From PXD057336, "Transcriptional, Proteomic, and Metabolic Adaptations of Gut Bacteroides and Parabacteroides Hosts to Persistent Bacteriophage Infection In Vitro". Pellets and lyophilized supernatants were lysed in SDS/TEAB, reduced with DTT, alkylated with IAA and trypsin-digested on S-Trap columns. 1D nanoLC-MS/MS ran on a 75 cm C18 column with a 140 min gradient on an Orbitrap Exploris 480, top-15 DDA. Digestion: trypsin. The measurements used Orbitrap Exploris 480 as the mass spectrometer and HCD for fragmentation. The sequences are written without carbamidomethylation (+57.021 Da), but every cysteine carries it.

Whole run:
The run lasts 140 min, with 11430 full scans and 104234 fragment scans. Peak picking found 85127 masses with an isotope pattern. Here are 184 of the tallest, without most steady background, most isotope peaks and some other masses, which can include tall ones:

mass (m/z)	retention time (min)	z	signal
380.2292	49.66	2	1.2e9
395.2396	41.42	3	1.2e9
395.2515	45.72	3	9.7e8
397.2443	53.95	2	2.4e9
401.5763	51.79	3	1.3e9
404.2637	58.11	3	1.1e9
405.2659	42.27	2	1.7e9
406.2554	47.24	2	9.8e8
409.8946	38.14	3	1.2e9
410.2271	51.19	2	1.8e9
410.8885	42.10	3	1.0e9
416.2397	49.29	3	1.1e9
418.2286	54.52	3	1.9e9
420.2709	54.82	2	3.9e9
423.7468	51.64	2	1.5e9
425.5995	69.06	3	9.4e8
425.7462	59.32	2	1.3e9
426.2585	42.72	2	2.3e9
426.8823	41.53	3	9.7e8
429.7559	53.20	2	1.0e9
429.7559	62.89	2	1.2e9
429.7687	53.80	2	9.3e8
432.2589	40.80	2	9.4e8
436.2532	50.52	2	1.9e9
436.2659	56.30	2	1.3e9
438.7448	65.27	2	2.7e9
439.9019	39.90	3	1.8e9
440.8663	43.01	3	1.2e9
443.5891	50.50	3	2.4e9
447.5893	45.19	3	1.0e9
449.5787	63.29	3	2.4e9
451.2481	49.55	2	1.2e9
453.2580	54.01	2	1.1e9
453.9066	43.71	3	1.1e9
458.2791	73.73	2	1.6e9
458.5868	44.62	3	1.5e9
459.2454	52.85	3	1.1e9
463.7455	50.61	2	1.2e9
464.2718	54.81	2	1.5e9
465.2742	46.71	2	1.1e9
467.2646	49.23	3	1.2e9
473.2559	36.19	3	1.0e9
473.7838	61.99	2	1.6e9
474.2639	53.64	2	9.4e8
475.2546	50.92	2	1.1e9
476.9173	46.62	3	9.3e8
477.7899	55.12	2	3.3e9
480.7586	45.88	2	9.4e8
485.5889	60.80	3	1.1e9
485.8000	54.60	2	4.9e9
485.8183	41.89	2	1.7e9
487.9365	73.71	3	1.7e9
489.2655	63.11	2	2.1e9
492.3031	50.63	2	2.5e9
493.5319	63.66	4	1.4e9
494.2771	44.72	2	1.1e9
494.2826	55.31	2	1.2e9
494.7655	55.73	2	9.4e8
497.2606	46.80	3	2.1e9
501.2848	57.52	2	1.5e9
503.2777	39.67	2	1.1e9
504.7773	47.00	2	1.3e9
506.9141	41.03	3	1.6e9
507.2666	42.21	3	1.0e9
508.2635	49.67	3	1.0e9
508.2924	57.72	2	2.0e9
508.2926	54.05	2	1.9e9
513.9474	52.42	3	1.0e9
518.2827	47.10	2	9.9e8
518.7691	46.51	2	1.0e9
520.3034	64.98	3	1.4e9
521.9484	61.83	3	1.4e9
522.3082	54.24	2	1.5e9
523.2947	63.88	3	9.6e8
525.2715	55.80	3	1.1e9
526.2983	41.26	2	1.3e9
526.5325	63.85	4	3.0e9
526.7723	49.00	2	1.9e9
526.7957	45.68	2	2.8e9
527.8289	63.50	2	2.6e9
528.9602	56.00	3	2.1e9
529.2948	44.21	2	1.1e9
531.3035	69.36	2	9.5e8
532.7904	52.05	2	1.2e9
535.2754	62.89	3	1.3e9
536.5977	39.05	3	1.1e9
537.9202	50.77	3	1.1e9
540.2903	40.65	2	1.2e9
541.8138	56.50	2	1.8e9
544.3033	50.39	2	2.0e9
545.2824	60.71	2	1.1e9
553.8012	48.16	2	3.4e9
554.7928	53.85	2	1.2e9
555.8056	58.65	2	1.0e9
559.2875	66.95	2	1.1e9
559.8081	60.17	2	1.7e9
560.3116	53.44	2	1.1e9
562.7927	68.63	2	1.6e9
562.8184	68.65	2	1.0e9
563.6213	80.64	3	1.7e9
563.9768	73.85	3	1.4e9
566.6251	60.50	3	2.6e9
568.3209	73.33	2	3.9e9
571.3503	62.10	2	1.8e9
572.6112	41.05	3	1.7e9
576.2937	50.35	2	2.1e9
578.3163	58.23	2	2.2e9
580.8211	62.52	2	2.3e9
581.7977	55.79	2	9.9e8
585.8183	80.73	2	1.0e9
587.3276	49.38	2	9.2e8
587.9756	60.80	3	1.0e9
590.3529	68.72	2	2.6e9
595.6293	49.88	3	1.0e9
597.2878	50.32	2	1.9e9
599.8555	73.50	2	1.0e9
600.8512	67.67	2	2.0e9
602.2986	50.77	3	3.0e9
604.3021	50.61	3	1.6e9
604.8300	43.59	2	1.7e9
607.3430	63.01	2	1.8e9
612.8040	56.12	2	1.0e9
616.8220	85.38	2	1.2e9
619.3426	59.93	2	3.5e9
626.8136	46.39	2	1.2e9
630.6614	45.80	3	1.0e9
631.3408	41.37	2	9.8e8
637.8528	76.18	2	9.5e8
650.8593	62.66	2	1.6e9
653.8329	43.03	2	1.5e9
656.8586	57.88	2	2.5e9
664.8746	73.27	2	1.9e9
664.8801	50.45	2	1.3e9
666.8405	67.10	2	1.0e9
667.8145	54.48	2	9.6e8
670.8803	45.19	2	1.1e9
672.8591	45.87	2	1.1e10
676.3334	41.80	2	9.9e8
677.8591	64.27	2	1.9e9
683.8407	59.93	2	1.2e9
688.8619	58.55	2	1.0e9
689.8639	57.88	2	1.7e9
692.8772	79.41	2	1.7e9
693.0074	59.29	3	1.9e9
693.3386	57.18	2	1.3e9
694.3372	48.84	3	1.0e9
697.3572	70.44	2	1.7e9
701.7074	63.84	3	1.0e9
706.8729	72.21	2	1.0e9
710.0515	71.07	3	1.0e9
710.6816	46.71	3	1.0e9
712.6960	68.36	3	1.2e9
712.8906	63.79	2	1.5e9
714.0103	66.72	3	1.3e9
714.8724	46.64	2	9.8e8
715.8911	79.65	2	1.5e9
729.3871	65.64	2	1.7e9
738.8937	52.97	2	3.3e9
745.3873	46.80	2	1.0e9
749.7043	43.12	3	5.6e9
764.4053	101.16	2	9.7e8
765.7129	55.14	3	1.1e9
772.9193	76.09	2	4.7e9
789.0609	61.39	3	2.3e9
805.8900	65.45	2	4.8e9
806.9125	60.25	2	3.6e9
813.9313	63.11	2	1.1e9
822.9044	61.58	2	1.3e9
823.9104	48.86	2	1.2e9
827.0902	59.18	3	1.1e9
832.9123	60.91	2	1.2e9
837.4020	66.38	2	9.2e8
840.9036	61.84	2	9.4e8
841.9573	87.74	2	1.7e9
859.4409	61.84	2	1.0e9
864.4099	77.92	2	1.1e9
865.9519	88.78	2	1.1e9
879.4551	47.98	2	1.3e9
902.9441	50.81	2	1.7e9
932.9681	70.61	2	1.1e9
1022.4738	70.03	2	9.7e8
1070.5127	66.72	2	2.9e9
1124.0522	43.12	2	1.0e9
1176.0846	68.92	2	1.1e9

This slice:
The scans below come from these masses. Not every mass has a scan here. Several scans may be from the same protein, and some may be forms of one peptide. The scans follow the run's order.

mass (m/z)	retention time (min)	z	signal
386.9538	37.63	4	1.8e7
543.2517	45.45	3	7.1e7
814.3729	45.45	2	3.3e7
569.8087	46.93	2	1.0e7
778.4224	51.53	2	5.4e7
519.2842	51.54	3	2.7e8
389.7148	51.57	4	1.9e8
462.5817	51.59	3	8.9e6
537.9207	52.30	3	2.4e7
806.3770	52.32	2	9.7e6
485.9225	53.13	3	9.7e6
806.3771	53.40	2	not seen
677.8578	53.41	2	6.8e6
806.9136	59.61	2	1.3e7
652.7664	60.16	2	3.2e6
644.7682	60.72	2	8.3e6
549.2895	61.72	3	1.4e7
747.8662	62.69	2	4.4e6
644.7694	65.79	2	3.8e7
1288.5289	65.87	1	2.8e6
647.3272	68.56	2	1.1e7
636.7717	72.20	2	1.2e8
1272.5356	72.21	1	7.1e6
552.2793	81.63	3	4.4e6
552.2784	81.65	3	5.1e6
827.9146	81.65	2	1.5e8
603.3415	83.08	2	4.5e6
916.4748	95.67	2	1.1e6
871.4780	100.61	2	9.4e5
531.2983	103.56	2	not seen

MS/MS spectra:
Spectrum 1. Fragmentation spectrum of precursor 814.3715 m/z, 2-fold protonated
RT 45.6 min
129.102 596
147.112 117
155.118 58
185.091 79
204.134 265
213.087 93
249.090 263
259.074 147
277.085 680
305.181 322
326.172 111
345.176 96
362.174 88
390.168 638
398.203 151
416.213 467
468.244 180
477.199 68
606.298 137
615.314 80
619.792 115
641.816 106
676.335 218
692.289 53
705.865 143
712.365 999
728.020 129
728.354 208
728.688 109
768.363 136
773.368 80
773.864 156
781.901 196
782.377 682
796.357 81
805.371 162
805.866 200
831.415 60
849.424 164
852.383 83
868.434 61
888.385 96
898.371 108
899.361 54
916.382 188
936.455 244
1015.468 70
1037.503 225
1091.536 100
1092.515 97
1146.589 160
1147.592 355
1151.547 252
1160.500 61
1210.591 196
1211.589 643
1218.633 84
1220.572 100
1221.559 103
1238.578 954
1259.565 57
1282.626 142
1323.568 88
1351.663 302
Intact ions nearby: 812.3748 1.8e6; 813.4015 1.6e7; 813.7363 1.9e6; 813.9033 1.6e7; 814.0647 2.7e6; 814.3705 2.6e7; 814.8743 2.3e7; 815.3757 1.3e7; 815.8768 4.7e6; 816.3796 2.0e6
Rank 1: M(ox)EISNTSHPFYTGK
Est. probability: 99%
Assignments:
y6 712.365
y11 1238.578
parent-CH4SO++ 782.377
b2 277.085
b3 390.168
y1-H2O 129.102
y7-H2O++ 416.213
y3 305.181
y12 1351.663
y2 204.134
a2 249.090
y10 1151.547
y8 936.455
y9 1037.503
y12++ 676.335
parent-NH3++ 805.866
b8 916.382
y4 468.244
y7 849.424
parent-H2O++ 805.371
b2-H2O 259.074
y1 147.112
y11++ 619.792
b3-CH4SO 326.172
b8-H2O 898.371
y11-NH3 1221.559
y11-H2O 1220.572
a8 888.385
b2-CH4SO 213.087
a3 362.174
b11 1323.568
b8-CH4SO 852.383
y5 615.314
b4 477.199
b10 1160.500
y7-H2O 831.415
b11-CH4SO 1259.565
b8-NH3 899.361
b6 692.289

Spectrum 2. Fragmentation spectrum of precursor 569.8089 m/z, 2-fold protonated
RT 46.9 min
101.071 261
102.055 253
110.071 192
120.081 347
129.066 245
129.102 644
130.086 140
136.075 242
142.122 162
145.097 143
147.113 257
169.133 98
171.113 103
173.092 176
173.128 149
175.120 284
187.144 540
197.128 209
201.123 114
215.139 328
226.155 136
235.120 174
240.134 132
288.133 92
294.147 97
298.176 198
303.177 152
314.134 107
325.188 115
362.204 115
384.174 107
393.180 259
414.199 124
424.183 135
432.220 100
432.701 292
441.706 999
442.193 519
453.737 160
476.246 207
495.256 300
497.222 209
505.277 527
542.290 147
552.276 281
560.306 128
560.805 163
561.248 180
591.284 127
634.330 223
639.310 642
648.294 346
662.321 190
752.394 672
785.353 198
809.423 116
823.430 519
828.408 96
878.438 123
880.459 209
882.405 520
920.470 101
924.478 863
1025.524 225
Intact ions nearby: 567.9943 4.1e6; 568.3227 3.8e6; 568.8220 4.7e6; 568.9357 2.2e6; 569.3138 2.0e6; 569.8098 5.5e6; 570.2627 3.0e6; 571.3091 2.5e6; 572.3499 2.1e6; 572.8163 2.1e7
Rank 1: LTTALYNSGAK
Est. probability: 99%
Assignments:
y9 924.478
y7 752.394
y1-H2O 129.102
y6 639.310
a2 187.144
y8 823.430
b2 215.139
y1 147.113
imm. Y 136.075
y10 1025.524
b2-H2O 197.128
y5 476.246
b3-H2O 298.176
parent-H2O++ 560.805
y9-H2O++ 453.737
y1-NH3 130.086
y4 362.204
y2-NH3 201.123

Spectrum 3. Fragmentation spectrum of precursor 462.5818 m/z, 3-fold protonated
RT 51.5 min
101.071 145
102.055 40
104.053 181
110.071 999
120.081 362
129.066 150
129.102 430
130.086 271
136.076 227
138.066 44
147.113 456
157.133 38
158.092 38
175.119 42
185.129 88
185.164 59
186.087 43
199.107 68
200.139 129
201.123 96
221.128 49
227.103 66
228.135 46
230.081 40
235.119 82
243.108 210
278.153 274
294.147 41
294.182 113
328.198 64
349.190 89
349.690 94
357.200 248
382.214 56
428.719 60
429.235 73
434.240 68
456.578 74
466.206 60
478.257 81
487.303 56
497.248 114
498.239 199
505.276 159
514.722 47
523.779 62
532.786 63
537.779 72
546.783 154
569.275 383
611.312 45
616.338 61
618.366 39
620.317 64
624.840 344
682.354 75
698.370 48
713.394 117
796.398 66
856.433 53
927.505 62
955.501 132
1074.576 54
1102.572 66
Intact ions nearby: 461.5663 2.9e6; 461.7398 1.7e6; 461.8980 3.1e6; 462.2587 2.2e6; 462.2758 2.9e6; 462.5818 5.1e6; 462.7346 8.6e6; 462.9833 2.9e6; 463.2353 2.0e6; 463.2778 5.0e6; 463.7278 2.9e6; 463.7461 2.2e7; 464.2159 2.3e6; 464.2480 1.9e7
Rank 1: HPENYRPVVFK
Est. probability: 99%
Assignments:
imm. H 110.071
y1 147.113
y1-H2O 129.102
imm. F 120.081
y10++ 624.840
y1-NH3 130.086
imm. Y 136.076
b9++ 546.783
b8++ 497.248
y2 294.182
b2 235.119
parent-H2O+++ 456.578
b9-H2O++ 537.779
internal PE-CO 199.107
internal PE 227.103
b10++ 620.317
b10-H2O++ 611.312
imm. E 102.055

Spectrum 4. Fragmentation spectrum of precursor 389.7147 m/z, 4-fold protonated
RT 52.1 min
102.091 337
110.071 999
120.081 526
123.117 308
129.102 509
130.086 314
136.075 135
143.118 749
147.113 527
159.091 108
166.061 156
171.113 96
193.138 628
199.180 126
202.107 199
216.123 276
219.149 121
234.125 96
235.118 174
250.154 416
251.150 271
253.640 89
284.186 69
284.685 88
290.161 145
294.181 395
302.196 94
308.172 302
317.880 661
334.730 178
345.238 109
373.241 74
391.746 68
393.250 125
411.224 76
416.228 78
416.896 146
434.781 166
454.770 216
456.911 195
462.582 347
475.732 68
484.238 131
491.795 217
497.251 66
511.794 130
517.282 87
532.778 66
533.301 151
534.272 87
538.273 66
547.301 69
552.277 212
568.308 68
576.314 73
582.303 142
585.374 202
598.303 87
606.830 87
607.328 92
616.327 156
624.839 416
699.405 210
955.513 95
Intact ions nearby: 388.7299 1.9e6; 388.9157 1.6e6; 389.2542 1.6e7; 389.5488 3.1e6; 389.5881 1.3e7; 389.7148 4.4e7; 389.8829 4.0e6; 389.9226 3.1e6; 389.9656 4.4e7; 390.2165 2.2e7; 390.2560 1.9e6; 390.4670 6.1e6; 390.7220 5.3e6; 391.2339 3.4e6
Compared with scan 3, this peptide measures about 170.11 Da heavier. The two peak together, so the shorter may have broken off the longer in the ion source. Shared peaks include scan 3's y1, y2 and y10++. Moved by the same mass, divided by the ion's charge: that scan's b8++ to 582.303 (b10++ here).
Rank 1: GIHPENYRPVVFK
Est. probability: 99%
Assignments:
imm. H 110.071
a2 143.118
y1 147.113
imm. F 120.081
y1-H2O 129.102
y10++ 624.839
y2 294.181
y11+++ 462.582
y1-NH3 130.086
b3 308.172
internal IH 251.150
y7++ 454.770
internal HP 235.118
y10-NH3++ 616.327
y10+++ 416.896
b3-H2O 290.161
b10++ 582.303
imm. Y 136.075
b8++ 484.238
y8++ 511.794
y3 393.250
b2 171.113
b5 534.272
y6++ 373.241
y9++ 576.314
b8-NH3++ 475.732

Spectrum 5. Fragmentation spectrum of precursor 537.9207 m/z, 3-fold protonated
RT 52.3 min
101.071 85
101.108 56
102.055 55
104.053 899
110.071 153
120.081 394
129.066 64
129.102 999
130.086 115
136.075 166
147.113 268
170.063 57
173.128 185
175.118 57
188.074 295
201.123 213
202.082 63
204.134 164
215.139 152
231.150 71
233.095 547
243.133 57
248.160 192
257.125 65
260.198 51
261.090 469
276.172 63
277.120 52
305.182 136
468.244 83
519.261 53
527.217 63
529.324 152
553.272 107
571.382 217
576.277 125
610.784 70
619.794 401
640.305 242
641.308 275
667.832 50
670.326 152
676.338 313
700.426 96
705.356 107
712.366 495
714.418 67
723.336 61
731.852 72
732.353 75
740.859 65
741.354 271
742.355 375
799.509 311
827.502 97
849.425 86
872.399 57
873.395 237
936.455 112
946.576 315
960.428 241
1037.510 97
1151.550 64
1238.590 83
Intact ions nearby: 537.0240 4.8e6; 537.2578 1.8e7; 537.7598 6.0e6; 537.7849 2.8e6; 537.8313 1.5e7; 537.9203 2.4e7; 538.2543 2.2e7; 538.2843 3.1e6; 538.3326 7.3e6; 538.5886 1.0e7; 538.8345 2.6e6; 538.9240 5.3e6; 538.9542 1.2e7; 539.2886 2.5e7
Compared with scan 1, the neutral mass is about 15.99 Da lighter. The peaks in common include scan 1's y6, y7, y8, y9, y10, y11, y11++ and y12++. Shifted by that mass: scan 1's b2 to 261.090.
Rank 1: MEISNTSHPFYTGK
Est. probability: 99%
Assignments:
y1-H2O 129.102
imm. M 104.053
a2 233.095
y6 712.366
b2 261.090
y11++ 619.794
imm. F 120.081
y12++ 676.338
y1 147.113
imm. Y 136.075
y2 204.134
imm. H 110.071
internal EI-CO 215.139
y3 305.182
y10++ 576.277
y1-NH3 130.086
y8 936.455
y9 1037.510
y7 849.425
y4 468.244
y11 1238.590
y13-H2O++ isotope 732.353
y13-H2O++ 731.852
y11-H2O++ 610.784
y13++ 740.859
y10 1151.550
internal SN 202.082
internal EI 243.133
imm. K 101.108
imm. E 102.055
y9++ 519.261
Likely interfering peptide: LSMTSGFSSR, charge 2, m/z 536.76; its peaks: y1 175.118, b2 201.123, y5 553.272, y6 640.305, y7 741.354, y8 872.399

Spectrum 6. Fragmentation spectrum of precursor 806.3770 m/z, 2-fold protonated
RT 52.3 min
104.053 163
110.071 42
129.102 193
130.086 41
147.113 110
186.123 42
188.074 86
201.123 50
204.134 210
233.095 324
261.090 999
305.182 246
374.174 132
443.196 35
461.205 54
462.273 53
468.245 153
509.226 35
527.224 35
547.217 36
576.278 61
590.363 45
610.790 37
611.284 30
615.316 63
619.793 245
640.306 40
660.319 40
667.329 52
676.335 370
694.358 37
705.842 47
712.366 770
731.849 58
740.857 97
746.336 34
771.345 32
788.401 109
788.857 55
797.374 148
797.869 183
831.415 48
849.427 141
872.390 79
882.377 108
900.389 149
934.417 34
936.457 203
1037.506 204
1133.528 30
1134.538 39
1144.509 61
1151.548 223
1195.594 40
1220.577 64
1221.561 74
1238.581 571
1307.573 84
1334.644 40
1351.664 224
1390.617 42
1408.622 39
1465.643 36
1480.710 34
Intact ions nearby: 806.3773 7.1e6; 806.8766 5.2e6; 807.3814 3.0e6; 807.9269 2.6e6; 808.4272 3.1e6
Same neutral mass as scan 5, in a different charge state and at about the same time. Recurring here: that scan's y8, y9, y10, y10++, y11, y11++, y12++ and y13++.
Rank 1: MEISNTSHPFYTGK
Est. probability: 99%
Assignments:
b2 261.090
y6 712.366
y11 1238.581
y12++ 676.335
a2 233.095
y3 305.182
y11++ 619.793
y12 1351.664
y10 1151.548
y2 204.134
y9 1037.506
y8 936.457
y1-H2O 129.102
parent-NH3++ 797.869
imm. M 104.053
y4 468.245
b8 900.389
parent-H2O++ 797.374
y7 849.427
b3 374.174
y1 147.113
b8-H2O 882.377
y13++ 740.857
b11 1307.573
a8 872.390
y11-NH3 1221.561
y11-H2O 1220.577
y5 615.316
y10++ 576.278
b10 1144.509
y13-H2O++ 731.849
b4 461.205
y12-H2O++ 667.329
internal IS 201.123
y7-H2O 831.415
b12-H2O 1390.617
imm. H 110.071
y2-H2O 186.123
y1-NH3 130.086
y12-NH3 1334.644
b12 1408.622
y10-H2O isotope 1134.538
y11-H2O++ 610.790
y6-H2O 694.358
b13 1465.643
b4-H2O 443.196
y13 1480.710
y11-NH3++ 611.284
y10-H2O 1133.528

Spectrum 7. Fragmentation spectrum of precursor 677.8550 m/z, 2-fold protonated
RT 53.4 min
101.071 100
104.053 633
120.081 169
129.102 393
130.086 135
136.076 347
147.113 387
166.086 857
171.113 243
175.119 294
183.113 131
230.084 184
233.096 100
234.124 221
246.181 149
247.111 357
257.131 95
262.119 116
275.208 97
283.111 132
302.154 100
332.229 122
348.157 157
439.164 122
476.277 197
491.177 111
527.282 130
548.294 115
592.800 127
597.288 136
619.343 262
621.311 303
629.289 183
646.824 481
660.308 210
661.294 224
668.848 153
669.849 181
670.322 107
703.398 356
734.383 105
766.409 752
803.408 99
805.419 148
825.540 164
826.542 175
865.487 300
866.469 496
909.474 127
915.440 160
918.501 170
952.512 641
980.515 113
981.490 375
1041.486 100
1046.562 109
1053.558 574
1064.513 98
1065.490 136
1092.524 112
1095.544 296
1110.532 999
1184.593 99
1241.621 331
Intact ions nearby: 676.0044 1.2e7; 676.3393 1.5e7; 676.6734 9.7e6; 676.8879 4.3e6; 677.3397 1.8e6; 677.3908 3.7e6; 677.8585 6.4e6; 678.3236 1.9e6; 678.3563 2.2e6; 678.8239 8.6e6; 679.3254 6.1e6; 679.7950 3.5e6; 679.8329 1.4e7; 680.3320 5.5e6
Rank 1: not identified

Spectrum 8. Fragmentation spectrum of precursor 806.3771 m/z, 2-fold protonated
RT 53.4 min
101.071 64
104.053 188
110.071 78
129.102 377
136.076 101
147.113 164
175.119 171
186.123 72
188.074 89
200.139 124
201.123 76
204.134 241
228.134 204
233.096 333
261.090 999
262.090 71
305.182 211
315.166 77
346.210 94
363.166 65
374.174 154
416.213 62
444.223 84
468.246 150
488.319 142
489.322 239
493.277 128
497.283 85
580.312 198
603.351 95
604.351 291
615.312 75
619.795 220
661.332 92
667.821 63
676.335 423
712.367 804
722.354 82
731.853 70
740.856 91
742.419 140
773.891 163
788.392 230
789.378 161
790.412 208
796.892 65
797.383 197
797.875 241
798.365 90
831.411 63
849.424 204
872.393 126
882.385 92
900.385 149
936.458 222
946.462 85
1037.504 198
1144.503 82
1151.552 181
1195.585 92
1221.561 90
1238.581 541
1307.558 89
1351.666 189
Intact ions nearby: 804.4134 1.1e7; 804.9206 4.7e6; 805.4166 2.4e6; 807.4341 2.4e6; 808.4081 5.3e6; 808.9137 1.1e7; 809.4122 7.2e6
The same precursor as scan 6. Recurring here: scan 6's y8, y9, y10, y11, y11++, y12, y12++ and y13++.
Rank 1: MEISNTSHPFYTGK
Est. probability: 99%
Assignments:
b2 261.090
y6 712.367
y11 1238.581
y12++ 676.335
y1-H2O 129.102
a2 233.096
y2 204.134
y8 936.458
y11++ 619.795
y3 305.182
y7 849.424
y9 1037.504
y12 1351.666
imm. M 104.053
y10 1151.552
y1 147.113
b3 374.174
y4 468.246
b8 900.385
a8 872.393
imm. Y 136.076
b8-H2O 882.385
y13++ 740.856
y11-NH3 1221.561
b10 1144.503
imm. H 110.071
internal ISN 315.166
internal IS 201.123
y5 615.312
y2-H2O 186.123
y13-H2O++ 731.853
y12-NH3++ 667.821
y7-H2O 831.411
y7-H2O++ 416.213

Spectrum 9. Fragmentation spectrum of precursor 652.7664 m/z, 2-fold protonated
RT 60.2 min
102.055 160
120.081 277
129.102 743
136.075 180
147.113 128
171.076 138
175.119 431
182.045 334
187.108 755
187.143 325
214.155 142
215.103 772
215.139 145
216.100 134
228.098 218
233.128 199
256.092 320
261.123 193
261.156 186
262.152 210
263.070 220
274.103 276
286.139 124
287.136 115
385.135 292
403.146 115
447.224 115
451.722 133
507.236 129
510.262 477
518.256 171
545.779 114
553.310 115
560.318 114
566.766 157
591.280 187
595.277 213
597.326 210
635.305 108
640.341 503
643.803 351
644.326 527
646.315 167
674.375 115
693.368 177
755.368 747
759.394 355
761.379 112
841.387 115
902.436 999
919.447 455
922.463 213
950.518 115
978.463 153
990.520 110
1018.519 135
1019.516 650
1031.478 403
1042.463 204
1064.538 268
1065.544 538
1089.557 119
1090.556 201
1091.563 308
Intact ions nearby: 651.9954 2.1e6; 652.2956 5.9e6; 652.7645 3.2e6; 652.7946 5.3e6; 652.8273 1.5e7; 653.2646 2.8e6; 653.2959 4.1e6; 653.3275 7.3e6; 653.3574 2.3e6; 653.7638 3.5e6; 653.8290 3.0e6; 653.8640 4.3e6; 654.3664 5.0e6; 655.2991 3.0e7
Rank 1: DM(ox)SNGDM(ox)FLSR
Est. probability: 90%
Assignments:
y1 175.119
imm. F 120.081
b2 263.070
y2 262.152
y9 1042.463
y9-CH4SO 978.463
y7 841.387
Likely interfering peptide: DVAPYLQAADNK, charge 2, m/z 652.83; its peaks: y1 147.113, b2 215.103, y2 261.156, b3 286.139, y5 518.256, y6 646.315, y8 922.463, y9 1019.516, y10 1090.556

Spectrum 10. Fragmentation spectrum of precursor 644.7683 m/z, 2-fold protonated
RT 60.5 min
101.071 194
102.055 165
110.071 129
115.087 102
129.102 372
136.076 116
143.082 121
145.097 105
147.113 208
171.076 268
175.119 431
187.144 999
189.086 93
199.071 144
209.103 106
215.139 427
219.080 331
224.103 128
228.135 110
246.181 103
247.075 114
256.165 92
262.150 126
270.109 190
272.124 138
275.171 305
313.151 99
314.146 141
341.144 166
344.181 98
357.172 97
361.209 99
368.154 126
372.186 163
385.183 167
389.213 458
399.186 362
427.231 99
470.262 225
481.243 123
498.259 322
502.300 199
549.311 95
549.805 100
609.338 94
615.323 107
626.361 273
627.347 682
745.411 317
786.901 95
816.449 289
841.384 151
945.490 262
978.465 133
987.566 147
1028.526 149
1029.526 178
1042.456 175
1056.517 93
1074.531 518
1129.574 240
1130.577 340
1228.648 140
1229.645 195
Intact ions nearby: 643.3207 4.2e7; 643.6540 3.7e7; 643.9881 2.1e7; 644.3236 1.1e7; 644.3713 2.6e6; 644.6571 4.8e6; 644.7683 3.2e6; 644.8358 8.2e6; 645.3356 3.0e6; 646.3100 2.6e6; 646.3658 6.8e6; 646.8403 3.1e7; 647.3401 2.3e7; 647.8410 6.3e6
Against scan 9, this peptide measures about 16.00 Da lighter. Recurring here: scan 9's y1, y2, y7 and y9. Moved by the same mass: that scan's b2 to 247.075.
Rank 1: DMSNGDM(ox)FLSR
Est. probability: 90%
Assignments:
y1 175.119
a2 219.080
y9 1042.456
y7 841.384
y9-CH4SO 978.465
y2 262.150
b2 247.075
Likely interfering peptide: TLEEAGAEVELK, charge 2, m/z 644.84; its peaks: y1 147.113, b2 215.139, b3 344.181, y7 745.411, y8 816.449, y9 945.490, y10 1074.531

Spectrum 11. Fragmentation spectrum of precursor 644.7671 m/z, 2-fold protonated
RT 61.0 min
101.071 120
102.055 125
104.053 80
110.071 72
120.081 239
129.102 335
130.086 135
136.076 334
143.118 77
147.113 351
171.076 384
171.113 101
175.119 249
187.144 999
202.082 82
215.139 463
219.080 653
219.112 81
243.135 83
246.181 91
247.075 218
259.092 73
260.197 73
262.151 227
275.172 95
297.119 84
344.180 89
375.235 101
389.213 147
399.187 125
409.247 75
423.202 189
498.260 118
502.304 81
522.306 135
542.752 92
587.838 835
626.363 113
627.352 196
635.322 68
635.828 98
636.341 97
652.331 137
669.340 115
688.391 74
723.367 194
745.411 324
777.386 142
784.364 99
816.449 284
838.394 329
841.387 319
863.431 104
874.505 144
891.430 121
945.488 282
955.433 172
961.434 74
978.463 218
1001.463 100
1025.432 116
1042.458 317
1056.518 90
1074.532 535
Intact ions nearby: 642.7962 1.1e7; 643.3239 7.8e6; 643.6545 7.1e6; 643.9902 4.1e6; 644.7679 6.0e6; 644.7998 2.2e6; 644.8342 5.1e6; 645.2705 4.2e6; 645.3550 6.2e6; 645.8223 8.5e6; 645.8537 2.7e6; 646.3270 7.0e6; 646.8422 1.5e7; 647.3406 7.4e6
Same precursor as scan 10 and at about the same time. Shared peaks include scan 10's b2, y1, y2, y7 and y9.
Rank 1: DMSNGDM(ox)FLSR
Est. probability: 99%
Assignments:
a2 219.080
y7 841.387
y9 1042.458
y1 175.119
imm. F 120.081
y2 262.151
b2 247.075
y9-CH4SO 978.463
y8 955.433
y7-CH4SO 777.386
y4 522.306
y8-CH4SO 891.430
y9-NH3 1025.432
y5 669.340
y3 375.235
y6 784.364
imm. M 104.053
Likely interfering peptide: TLEEAGAEVELK, charge 2, m/z 644.84; its peaks: y1 147.113, b2 215.139, y2 260.197, b3 344.180, y6 688.391, y7 745.411, y8 816.449, y9 945.488, y10 1074.532

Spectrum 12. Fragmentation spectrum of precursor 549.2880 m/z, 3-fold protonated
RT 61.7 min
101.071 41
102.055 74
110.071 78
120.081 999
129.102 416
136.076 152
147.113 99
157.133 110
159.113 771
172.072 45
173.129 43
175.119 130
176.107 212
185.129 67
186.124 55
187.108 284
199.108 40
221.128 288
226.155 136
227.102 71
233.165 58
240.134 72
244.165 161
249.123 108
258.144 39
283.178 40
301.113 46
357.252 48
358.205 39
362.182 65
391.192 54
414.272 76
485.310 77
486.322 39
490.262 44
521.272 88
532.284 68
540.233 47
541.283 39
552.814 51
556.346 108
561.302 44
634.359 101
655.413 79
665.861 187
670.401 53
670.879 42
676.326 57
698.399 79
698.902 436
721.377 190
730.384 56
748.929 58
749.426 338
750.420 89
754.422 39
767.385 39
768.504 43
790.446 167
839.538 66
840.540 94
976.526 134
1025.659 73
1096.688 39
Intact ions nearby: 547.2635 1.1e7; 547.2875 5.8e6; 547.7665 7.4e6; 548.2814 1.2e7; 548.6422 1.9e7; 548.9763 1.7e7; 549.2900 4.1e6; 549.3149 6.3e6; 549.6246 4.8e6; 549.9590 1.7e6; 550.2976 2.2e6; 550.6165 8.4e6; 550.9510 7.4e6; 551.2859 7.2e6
Rank 1: SVEPEKWGVIYNPK
Est. probability: 90%
Assignments:
a2 159.113
y1-H2O 129.102
b2 187.108
y12-H2O++ 721.377
y11++ 665.861
y7 790.446
y2 244.165
imm. Y 136.076
y2-H2O 226.155
y8 976.526
y5 634.359
y1 147.113
y4 521.272
imm. E 102.055
y12++ 730.384
y9++ 552.814
y3 358.205
Likely interfering peptide: ALPMGNGTVQDAVTDR, charge 3, m/z 548.94; its peaks: y1 175.119, b2 185.129, y3 391.192, y4 490.262, y5 561.302, y6 676.326

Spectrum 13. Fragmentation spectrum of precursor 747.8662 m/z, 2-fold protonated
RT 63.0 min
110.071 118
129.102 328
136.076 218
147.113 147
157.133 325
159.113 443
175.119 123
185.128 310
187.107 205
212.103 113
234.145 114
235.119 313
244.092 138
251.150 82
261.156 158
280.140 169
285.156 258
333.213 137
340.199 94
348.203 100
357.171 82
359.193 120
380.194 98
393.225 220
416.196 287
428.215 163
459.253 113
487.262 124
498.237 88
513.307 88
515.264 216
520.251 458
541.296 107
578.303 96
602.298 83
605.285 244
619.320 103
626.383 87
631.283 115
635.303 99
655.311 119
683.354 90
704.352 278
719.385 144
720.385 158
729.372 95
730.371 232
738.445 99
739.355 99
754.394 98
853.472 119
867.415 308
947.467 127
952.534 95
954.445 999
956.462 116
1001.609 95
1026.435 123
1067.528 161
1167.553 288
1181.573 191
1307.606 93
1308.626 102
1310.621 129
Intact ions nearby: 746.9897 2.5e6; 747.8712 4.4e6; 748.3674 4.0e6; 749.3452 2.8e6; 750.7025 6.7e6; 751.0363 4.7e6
Rank 1: ALENISYVCGVNR
Est. probability: 90%
Assignments:
y8 954.445
a2 157.133
b2 185.128
y7 867.415
internal VCGV 416.196
y6 704.352
y5 605.285
imm. Y 136.076
y10 1181.573
b4 428.215
y9 1067.528
y11 1310.621
y1 175.119
b5 541.296
parent-NH3++ 739.355
a5 513.307

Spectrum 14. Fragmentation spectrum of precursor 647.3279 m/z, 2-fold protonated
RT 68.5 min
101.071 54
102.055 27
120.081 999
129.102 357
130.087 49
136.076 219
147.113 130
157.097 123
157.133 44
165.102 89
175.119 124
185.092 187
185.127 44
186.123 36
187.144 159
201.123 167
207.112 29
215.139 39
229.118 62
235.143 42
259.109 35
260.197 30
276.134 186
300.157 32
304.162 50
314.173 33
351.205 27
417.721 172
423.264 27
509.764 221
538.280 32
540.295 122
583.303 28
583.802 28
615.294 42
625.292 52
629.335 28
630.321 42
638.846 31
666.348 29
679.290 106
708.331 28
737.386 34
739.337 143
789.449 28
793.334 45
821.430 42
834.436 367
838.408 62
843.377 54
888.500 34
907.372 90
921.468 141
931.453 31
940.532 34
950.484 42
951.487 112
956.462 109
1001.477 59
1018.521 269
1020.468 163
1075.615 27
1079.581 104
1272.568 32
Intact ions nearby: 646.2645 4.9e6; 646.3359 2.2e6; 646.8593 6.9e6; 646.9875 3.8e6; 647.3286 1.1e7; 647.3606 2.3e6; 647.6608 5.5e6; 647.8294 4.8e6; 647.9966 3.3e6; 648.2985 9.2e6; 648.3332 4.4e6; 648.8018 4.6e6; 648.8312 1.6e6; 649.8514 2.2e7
Rank 1: AGFPSPAQDYLK
Est. probability: 99%
Assignments:
imm. F 120.081
y7 834.436
y1-H2O 129.102
y9 1018.521
y9++ 509.764
imm. Y 136.076
internal PS 185.092
b3 276.134
y7++ 417.721
b8-NH3 739.337
y8 921.468
y1 147.113
internal PS-CO 157.097
a2 101.071
y1-NH3 130.087
y6 737.386
y2 260.197
y5 666.348
y10++ isotope 583.802
y10++ 583.303
y3 423.264

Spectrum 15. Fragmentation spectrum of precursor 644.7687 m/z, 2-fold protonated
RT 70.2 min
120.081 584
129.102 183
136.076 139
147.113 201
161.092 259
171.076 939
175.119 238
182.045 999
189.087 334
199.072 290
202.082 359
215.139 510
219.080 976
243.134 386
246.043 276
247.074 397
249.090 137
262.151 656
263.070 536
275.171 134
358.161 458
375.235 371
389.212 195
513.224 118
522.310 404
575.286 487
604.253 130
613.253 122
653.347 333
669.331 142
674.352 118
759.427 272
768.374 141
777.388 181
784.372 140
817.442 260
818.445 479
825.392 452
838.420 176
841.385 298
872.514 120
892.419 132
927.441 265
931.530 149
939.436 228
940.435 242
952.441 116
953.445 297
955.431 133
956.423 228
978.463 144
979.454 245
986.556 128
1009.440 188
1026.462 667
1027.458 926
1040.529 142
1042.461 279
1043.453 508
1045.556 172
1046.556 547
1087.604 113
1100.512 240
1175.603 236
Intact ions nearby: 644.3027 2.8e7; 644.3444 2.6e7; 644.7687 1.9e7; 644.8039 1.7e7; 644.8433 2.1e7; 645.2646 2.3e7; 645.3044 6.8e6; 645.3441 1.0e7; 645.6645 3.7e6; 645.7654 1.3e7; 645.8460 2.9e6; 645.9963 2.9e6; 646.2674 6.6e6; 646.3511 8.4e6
The same precursor as scan 11, but 9 min later. A modification may sit on another residue here, which would move the fragments between the two sites. Shared peaks include scan 11's y1, y2, y3 and y4.
Rank 1: DM(ox)SNGDMFLSR
Est. probability: 99%
Assignments:
y9 1026.462
y2 262.151
imm. F 120.081
b2 263.070
y7 825.392
y4 522.310
y3 375.235
y5 653.347
b2-CH4SO 199.072
y8 isotope 940.435
y1 175.119
y8 939.436
y9-NH3 1009.440
y6 768.374
Likely interfering peptide: IEDITDIVNQK, charge 2, m/z 644.34; its peaks: y1 147.113, b2 243.134, y2 275.171, b3 358.161, y3 389.212, y7 817.442, y9 1045.556

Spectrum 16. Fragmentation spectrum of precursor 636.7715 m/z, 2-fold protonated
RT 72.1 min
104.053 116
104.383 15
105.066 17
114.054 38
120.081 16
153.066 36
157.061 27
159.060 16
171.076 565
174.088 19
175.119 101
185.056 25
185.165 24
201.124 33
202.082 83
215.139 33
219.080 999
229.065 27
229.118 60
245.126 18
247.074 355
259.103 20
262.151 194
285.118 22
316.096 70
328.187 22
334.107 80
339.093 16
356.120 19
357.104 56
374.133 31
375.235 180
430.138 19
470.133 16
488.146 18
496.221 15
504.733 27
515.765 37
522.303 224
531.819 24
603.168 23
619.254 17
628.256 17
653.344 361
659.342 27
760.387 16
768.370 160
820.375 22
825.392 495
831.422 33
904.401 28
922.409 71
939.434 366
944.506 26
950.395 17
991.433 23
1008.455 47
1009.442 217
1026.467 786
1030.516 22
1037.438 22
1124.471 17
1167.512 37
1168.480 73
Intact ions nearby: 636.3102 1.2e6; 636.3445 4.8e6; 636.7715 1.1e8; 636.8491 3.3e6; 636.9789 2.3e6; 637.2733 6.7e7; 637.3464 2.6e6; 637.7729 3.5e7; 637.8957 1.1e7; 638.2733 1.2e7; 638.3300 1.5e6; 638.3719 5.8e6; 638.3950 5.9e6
Against scan 11, the neutral mass is about 15.99 Da lighter. Shared peaks include scan 11's b2, y1, y2, y3 and y4. Moved by the same mass: scan 11's y5 to 653.344, y6 to 768.370, y7 to 825.392, y8 to 939.434, y9 to 1026.467.
Rank 1: DMSNGDMFLSR
Est. probability: 99%
Assignments:
a2 219.080
y9 1026.467
y7 825.392
y8 939.434
y5 653.344
b2 247.074
y4 522.303
y9-NH3 1009.442
y2 262.151
y3 375.235
y6 768.370
imm. M 104.053
y1 175.119
internal SN 202.082
b3 334.107
y8-NH3 922.409
b3-H2O 316.096
y9-H2O 1008.455
internal LS 201.124
internal SNGD 374.133
y9-H2O++ 504.733
b2-H2O 229.065
b6-NH3 603.168
internal SNG 259.103
b4-H2O 430.138
internal SN-CO 174.088
b5-NH3 488.146
y2-NH3 245.126
parent-NH3++ 628.256
imm. F 120.081
Likely interfering peptide: DLVIATPDVGGSK, charge 2, m/z 636.35; its peaks: b2 229.118, b3 328.187, y8 760.387, y9 831.422, y10 944.506

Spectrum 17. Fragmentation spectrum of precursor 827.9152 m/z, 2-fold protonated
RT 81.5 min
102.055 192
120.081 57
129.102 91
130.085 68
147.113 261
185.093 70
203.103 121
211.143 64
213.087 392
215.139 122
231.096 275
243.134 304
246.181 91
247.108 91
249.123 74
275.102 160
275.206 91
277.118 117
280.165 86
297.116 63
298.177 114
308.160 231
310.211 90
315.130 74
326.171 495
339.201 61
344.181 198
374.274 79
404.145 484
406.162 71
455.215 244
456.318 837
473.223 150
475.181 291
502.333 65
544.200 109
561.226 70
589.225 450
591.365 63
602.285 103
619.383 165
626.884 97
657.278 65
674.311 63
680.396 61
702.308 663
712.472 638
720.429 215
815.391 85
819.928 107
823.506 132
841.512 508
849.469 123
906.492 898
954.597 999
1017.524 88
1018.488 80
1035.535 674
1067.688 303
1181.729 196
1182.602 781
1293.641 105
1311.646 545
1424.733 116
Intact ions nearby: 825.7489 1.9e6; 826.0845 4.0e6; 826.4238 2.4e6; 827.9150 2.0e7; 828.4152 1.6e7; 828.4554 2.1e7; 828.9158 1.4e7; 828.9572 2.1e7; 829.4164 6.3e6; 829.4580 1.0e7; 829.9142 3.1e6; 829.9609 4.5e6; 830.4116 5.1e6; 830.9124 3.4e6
Rank 1: ETIEFEGETYPLVK
Est. probability: 99%
Assignments:
y8 906.492
y4 456.318
y10 1182.602
y9 1035.535
y11 1311.646
b3-H2O 326.171
b2-H2O 213.087
internal IE 243.134
b2 231.096
y1 147.113
b4-H2O 455.215
y6 720.429
b3 344.181
a1 102.055
y5 619.383
b4 473.223
y7 849.469
internal TI 215.139
a2 203.103
internal EF 277.118
y12 1424.733
y11-H2O 1293.641
b5-H2O 602.285
y1-H2O 129.102
y2 246.181
internal PLV 310.211
y9-H2O 1017.524
internal EF-CO 249.123
internal EFE 406.162
y1-NH3 130.085
internal PL 211.143
imm. F 120.081

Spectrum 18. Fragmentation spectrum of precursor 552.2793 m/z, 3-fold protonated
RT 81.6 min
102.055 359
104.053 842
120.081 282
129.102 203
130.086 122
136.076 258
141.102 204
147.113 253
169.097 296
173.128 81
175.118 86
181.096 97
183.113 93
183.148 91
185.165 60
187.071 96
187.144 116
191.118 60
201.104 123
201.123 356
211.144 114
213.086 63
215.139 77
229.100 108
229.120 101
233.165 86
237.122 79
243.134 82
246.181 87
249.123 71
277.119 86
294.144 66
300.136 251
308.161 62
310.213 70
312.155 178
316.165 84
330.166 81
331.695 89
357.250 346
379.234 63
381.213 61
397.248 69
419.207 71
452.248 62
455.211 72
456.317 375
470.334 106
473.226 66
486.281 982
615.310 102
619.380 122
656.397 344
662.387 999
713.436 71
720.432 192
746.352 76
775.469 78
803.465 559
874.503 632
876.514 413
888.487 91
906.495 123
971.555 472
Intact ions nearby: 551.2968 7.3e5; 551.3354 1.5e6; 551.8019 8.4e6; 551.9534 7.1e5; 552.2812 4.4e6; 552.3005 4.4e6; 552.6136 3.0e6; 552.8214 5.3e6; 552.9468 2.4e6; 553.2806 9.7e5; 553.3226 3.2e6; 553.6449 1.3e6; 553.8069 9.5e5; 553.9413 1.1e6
The same neutral mass as scan 17, at another charge and at about the same time. The peaks in common include scan 17's b4, y1, y2, y4, y5, y6 and y8.
Rank 1: ETIEFEGETYPLVK
Est. probability: 99%
Assignments:
y4 456.317
a1 102.055
imm. F 120.081
imm. Y 136.076
y1 147.113
y1-H2O 129.102
y6 720.432
y8 906.495
y5 619.380
y1-NH3 130.086
y8-H2O 888.487
y2 246.181
b4-H2O 455.211
b4 473.226
b2-H2O 213.086
Likely interfering peptide: MPAFGELPLK, charge 2, m/z 551.80; its peaks: b2 229.100, b3 300.136, y3 357.250, y4 470.334, y6 656.397, b7 746.352, y7 803.465, y8 874.503, y9 971.555

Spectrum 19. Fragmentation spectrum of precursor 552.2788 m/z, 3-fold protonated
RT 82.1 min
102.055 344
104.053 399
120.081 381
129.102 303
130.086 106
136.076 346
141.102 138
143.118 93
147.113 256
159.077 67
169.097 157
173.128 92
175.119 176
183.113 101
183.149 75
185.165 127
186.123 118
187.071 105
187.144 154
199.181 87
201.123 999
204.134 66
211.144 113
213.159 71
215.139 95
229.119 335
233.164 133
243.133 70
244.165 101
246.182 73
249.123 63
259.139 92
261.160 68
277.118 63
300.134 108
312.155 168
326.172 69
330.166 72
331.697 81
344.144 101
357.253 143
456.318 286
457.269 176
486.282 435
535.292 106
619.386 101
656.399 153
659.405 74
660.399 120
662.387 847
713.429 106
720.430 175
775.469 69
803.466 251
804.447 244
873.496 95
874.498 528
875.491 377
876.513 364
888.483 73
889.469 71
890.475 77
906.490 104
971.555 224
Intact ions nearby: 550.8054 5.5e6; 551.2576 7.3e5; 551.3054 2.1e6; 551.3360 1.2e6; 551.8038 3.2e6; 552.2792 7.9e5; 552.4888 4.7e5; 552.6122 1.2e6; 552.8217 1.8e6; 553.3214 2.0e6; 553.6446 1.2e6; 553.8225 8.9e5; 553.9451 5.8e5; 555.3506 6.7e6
The same neutral mass as scan 17, at another charge. Recurring here: that scan's y1, y2, y4, y5, y6 and y8.
Rank 1: ETIEFEGETYPLVK
Est. probability: 90%
Assignments:
imm. F 120.081
imm. Y 136.076
a1 102.055
y1-H2O 129.102
y4 456.318
y1 147.113
y6 720.430
y1-NH3 130.086
y8 906.490
y5 619.386
y8-NH3 isotope 890.475
y2 246.182
y8-H2O 888.483
y8-NH3 889.469
b3-H2O 326.172
Likely interfering peptide: MPAFGELPLK, charge 2, m/z 551.80; its peaks: y3 357.253, y6 656.399, y7 803.466, y8 874.498, y9 971.555

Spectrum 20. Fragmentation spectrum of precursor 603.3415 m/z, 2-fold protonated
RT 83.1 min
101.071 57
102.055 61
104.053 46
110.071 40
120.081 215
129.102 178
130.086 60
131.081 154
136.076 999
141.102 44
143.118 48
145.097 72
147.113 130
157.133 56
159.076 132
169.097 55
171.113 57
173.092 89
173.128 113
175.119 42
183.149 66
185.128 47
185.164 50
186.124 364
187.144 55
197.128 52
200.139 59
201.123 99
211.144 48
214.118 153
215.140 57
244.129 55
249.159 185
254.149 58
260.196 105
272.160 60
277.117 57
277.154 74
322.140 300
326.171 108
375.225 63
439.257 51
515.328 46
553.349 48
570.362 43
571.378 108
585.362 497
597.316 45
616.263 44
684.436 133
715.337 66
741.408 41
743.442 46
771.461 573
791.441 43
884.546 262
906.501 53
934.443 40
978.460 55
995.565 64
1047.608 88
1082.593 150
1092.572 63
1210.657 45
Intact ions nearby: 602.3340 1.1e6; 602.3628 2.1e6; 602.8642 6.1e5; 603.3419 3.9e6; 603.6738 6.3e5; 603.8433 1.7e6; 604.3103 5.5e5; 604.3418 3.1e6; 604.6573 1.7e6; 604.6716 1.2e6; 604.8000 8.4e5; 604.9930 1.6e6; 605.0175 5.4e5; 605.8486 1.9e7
Rank 1: SAYLSVPIDLK
Est. probability: 99%
Assignments:
imm. Y 136.076
y7 771.461
y5 585.362
b3 322.140
y8 884.546
internal YL-CO 249.159
y1-H2O 129.102
a2 131.081
b2 159.076
y1 147.113
internal LS-CO 173.128
internal PID 326.171
y2 260.196
internal LS 201.123
y9 1047.608
internal YL 277.154
internal PI-CO 183.149
y3 375.225
y1-NH3 130.086
internal VP 197.128
internal PIDL 439.257
internal PI 211.144
Likely interfering peptide: NVISALQSGGNTLHGVLK, charge 3, m/z 603.34; its peaks: b2 214.118, y5 553.349, y10 995.565, y11 1082.593, y12 1210.657

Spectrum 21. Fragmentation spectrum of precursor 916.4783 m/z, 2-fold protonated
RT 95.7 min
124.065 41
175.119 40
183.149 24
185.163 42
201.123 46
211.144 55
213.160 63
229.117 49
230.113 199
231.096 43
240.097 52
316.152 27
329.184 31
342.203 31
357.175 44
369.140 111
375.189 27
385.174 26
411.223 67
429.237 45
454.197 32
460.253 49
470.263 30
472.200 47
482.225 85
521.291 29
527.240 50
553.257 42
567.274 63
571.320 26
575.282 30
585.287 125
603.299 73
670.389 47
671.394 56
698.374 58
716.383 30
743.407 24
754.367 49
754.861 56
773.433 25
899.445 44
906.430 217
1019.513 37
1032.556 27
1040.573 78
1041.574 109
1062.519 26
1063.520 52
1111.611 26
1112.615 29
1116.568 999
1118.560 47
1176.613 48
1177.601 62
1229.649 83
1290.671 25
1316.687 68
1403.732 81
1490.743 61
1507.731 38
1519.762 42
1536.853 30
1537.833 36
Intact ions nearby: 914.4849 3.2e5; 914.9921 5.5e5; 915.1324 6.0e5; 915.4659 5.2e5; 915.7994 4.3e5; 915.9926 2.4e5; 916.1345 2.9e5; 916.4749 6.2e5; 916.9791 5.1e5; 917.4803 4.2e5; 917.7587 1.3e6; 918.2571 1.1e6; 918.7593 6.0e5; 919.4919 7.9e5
Rank 1: IDISSSLPLPYADEGVR
Est. probability: 99%
Assignments:
y10 1116.568
y8 906.430
b6-H2O 585.287
y11 1229.649
y13 1403.732
b6 603.299
y12 1316.687
b4-H2O 411.223
y14 1490.743
b7-H2O 698.374
internal LP 211.144
b2 229.117
y4 460.253
a2 201.123
b4 429.237
y1 175.119
y9 1019.513
b3 342.203
y5 575.282
b7 716.383
internal DIS 316.152
internal ISSS 375.189
internal LP-CO 183.149

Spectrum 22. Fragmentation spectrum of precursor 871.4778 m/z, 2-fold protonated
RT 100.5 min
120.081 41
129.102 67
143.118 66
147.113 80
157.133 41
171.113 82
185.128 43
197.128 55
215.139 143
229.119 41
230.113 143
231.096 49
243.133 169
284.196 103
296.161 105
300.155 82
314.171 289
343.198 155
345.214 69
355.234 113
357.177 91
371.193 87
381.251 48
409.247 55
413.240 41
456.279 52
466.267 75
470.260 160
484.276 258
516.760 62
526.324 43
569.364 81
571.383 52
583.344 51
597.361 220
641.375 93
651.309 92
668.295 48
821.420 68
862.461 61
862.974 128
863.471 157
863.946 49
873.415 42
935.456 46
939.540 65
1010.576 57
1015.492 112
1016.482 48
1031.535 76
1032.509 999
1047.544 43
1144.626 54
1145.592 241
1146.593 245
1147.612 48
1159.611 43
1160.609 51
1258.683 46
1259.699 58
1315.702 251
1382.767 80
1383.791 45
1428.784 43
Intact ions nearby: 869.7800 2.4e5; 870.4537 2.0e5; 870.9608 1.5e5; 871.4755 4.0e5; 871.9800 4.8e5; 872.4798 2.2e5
Rank 1: EIAIGIIPNGIGNDFAK
Est. probability: 99%
Assignments:
y10 1032.509
b3 314.171
b5 484.276
y13 1315.702
y11 isotope 1146.593
y11 1145.592
b6 597.361
b2 243.133
a2 215.139
internal IAIG 355.234
y10-NH3 1015.492
b3-H2O 296.161
internal IGI 284.196
y6 651.309
internal IG 171.113
a6 569.364
y1 147.113
b5-H2O 466.267
y8 821.420
y1-H2O 129.102
internal IG-CO 143.118
y10++ 516.760
b4-H2O 409.247
a5 456.279
internal GIIP 381.251
y9 935.456
y12 1258.683
y14 1428.784
internal IA 185.128
imm. F 120.081
internal IA-CO 157.133

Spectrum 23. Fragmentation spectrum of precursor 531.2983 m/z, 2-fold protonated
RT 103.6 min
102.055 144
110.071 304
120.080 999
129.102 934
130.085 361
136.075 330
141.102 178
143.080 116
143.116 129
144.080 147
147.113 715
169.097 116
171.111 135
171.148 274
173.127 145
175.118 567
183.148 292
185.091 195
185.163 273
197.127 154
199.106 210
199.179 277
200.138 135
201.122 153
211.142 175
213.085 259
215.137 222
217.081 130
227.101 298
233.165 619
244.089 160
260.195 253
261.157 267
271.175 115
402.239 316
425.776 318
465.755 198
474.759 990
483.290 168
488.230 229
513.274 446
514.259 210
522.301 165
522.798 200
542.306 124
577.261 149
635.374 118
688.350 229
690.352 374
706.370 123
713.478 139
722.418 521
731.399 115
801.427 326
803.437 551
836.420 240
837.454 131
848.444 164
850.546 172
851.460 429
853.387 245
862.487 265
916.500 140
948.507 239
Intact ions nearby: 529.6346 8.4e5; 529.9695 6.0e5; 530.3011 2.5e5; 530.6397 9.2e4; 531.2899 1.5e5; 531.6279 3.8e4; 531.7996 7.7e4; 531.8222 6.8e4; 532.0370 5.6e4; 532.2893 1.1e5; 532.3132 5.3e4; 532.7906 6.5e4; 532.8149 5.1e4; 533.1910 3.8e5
Rank 1: FLLSLPDEK
Est. probability: 60%
Competing matches: IPESIVTFR (10%)
More than one sequence is compatible with the scan.
Assignments (top candidate):
imm. F 120.080
y1-H2O 129.102
y1 147.113
a2 233.165
y1-NH3 130.085
y7 801.427
b2 261.157
y4 488.230
y6 688.350
imm. E 102.055

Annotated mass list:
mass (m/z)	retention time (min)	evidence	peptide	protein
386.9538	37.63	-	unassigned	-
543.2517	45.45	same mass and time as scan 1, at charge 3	M(ox)EISNTSHPFYTGK	rpmE2
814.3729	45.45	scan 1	M(ox)EISNTSHPFYTGK	rpmE2
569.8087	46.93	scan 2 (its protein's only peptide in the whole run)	LTTALYNSGAK	Transcriptional regulator (A0AB37MA37) (rests on one peptide)
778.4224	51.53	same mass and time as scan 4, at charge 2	GIHPENYRPVVFK	rpmE2
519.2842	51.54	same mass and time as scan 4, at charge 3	GIHPENYRPVVFK	rpmE2
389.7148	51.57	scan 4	GIHPENYRPVVFK	rpmE2
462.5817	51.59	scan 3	HPENYRPVVFK	rpmE2
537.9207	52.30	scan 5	MEISNTSHPFYTGK	rpmE2
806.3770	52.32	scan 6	MEISNTSHPFYTGK	rpmE2
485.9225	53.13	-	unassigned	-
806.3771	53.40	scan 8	MEISNTSHPFYTGK	rpmE2
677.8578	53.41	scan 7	unassigned	-
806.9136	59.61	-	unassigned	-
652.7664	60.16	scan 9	DM(ox)SNGDM(ox)FLSR	rpmE2
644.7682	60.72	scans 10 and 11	DMSNGDM(ox)FLSR	rpmE2
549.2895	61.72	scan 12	SVEPEKWGVIYNPK	Lipid kinase, YegS/Rv2252/BmrU family (A0A139LBN5)
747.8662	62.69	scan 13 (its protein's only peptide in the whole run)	ALENISYVCGVNR	Omega-amidase YafV (A0A139LS85) (rests on one peptide)
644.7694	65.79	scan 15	DM(ox)SNGDMFLSR	rpmE2
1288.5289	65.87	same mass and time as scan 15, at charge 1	DM(ox)SNGDMFLSR	rpmE2
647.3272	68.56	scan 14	AGFPSPAQDYLK	lexA
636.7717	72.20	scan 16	DMSNGDMFLSR	rpmE2
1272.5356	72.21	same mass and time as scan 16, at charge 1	DMSNGDMFLSR	rpmE2
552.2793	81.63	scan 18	ETIEFEGETYPLVK	rpmE2
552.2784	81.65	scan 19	ETIEFEGETYPLVK	rpmE2
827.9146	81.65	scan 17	ETIEFEGETYPLVK	rpmE2
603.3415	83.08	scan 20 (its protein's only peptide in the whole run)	SAYLSVPIDLK	Outer membrane protein beta-barrel domain-containing protein (A0A6N2X9W9) (rests on one peptide)
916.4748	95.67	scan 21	IDISSSLPLPYADEGVR	lexA
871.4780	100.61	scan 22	EIAIGIIPNGIGNDFAK	Lipid kinase, YegS/Rv2252/BmrU family (A0A139LBN5)
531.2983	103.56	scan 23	FLLSLPDEK (uncertain)	Acyltransferase (A0AAQ0LUN8), if the peptide is right

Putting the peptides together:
- Scans 1, 3, 4, 5, 6, 8, 9, 10, 11, 15, 16, 17, 18 and 19: 5 peptides of Large ribosomal subunit protein bL31B (rpmE2, A0A139KYB1, Bacteroides intestinalis). These scans cover residues 4-27 and 34-61 of its 84 residues.
- Scans 12 and 22: 2 peptides of Lipid kinase, YegS/Rv2252/BmrU family (HMPREF2531_02723, A0A139LBN5, Bacteroides intestinalis). These scans cover residues 2-15 and 91-107 of its 308 residues.
- Scans 14 and 21: 2 peptides of LexA repressor (lexA, A0A6N2XJW5, Bacteroides intestinalis). These scans cover residues 10-38 of its 146 residues.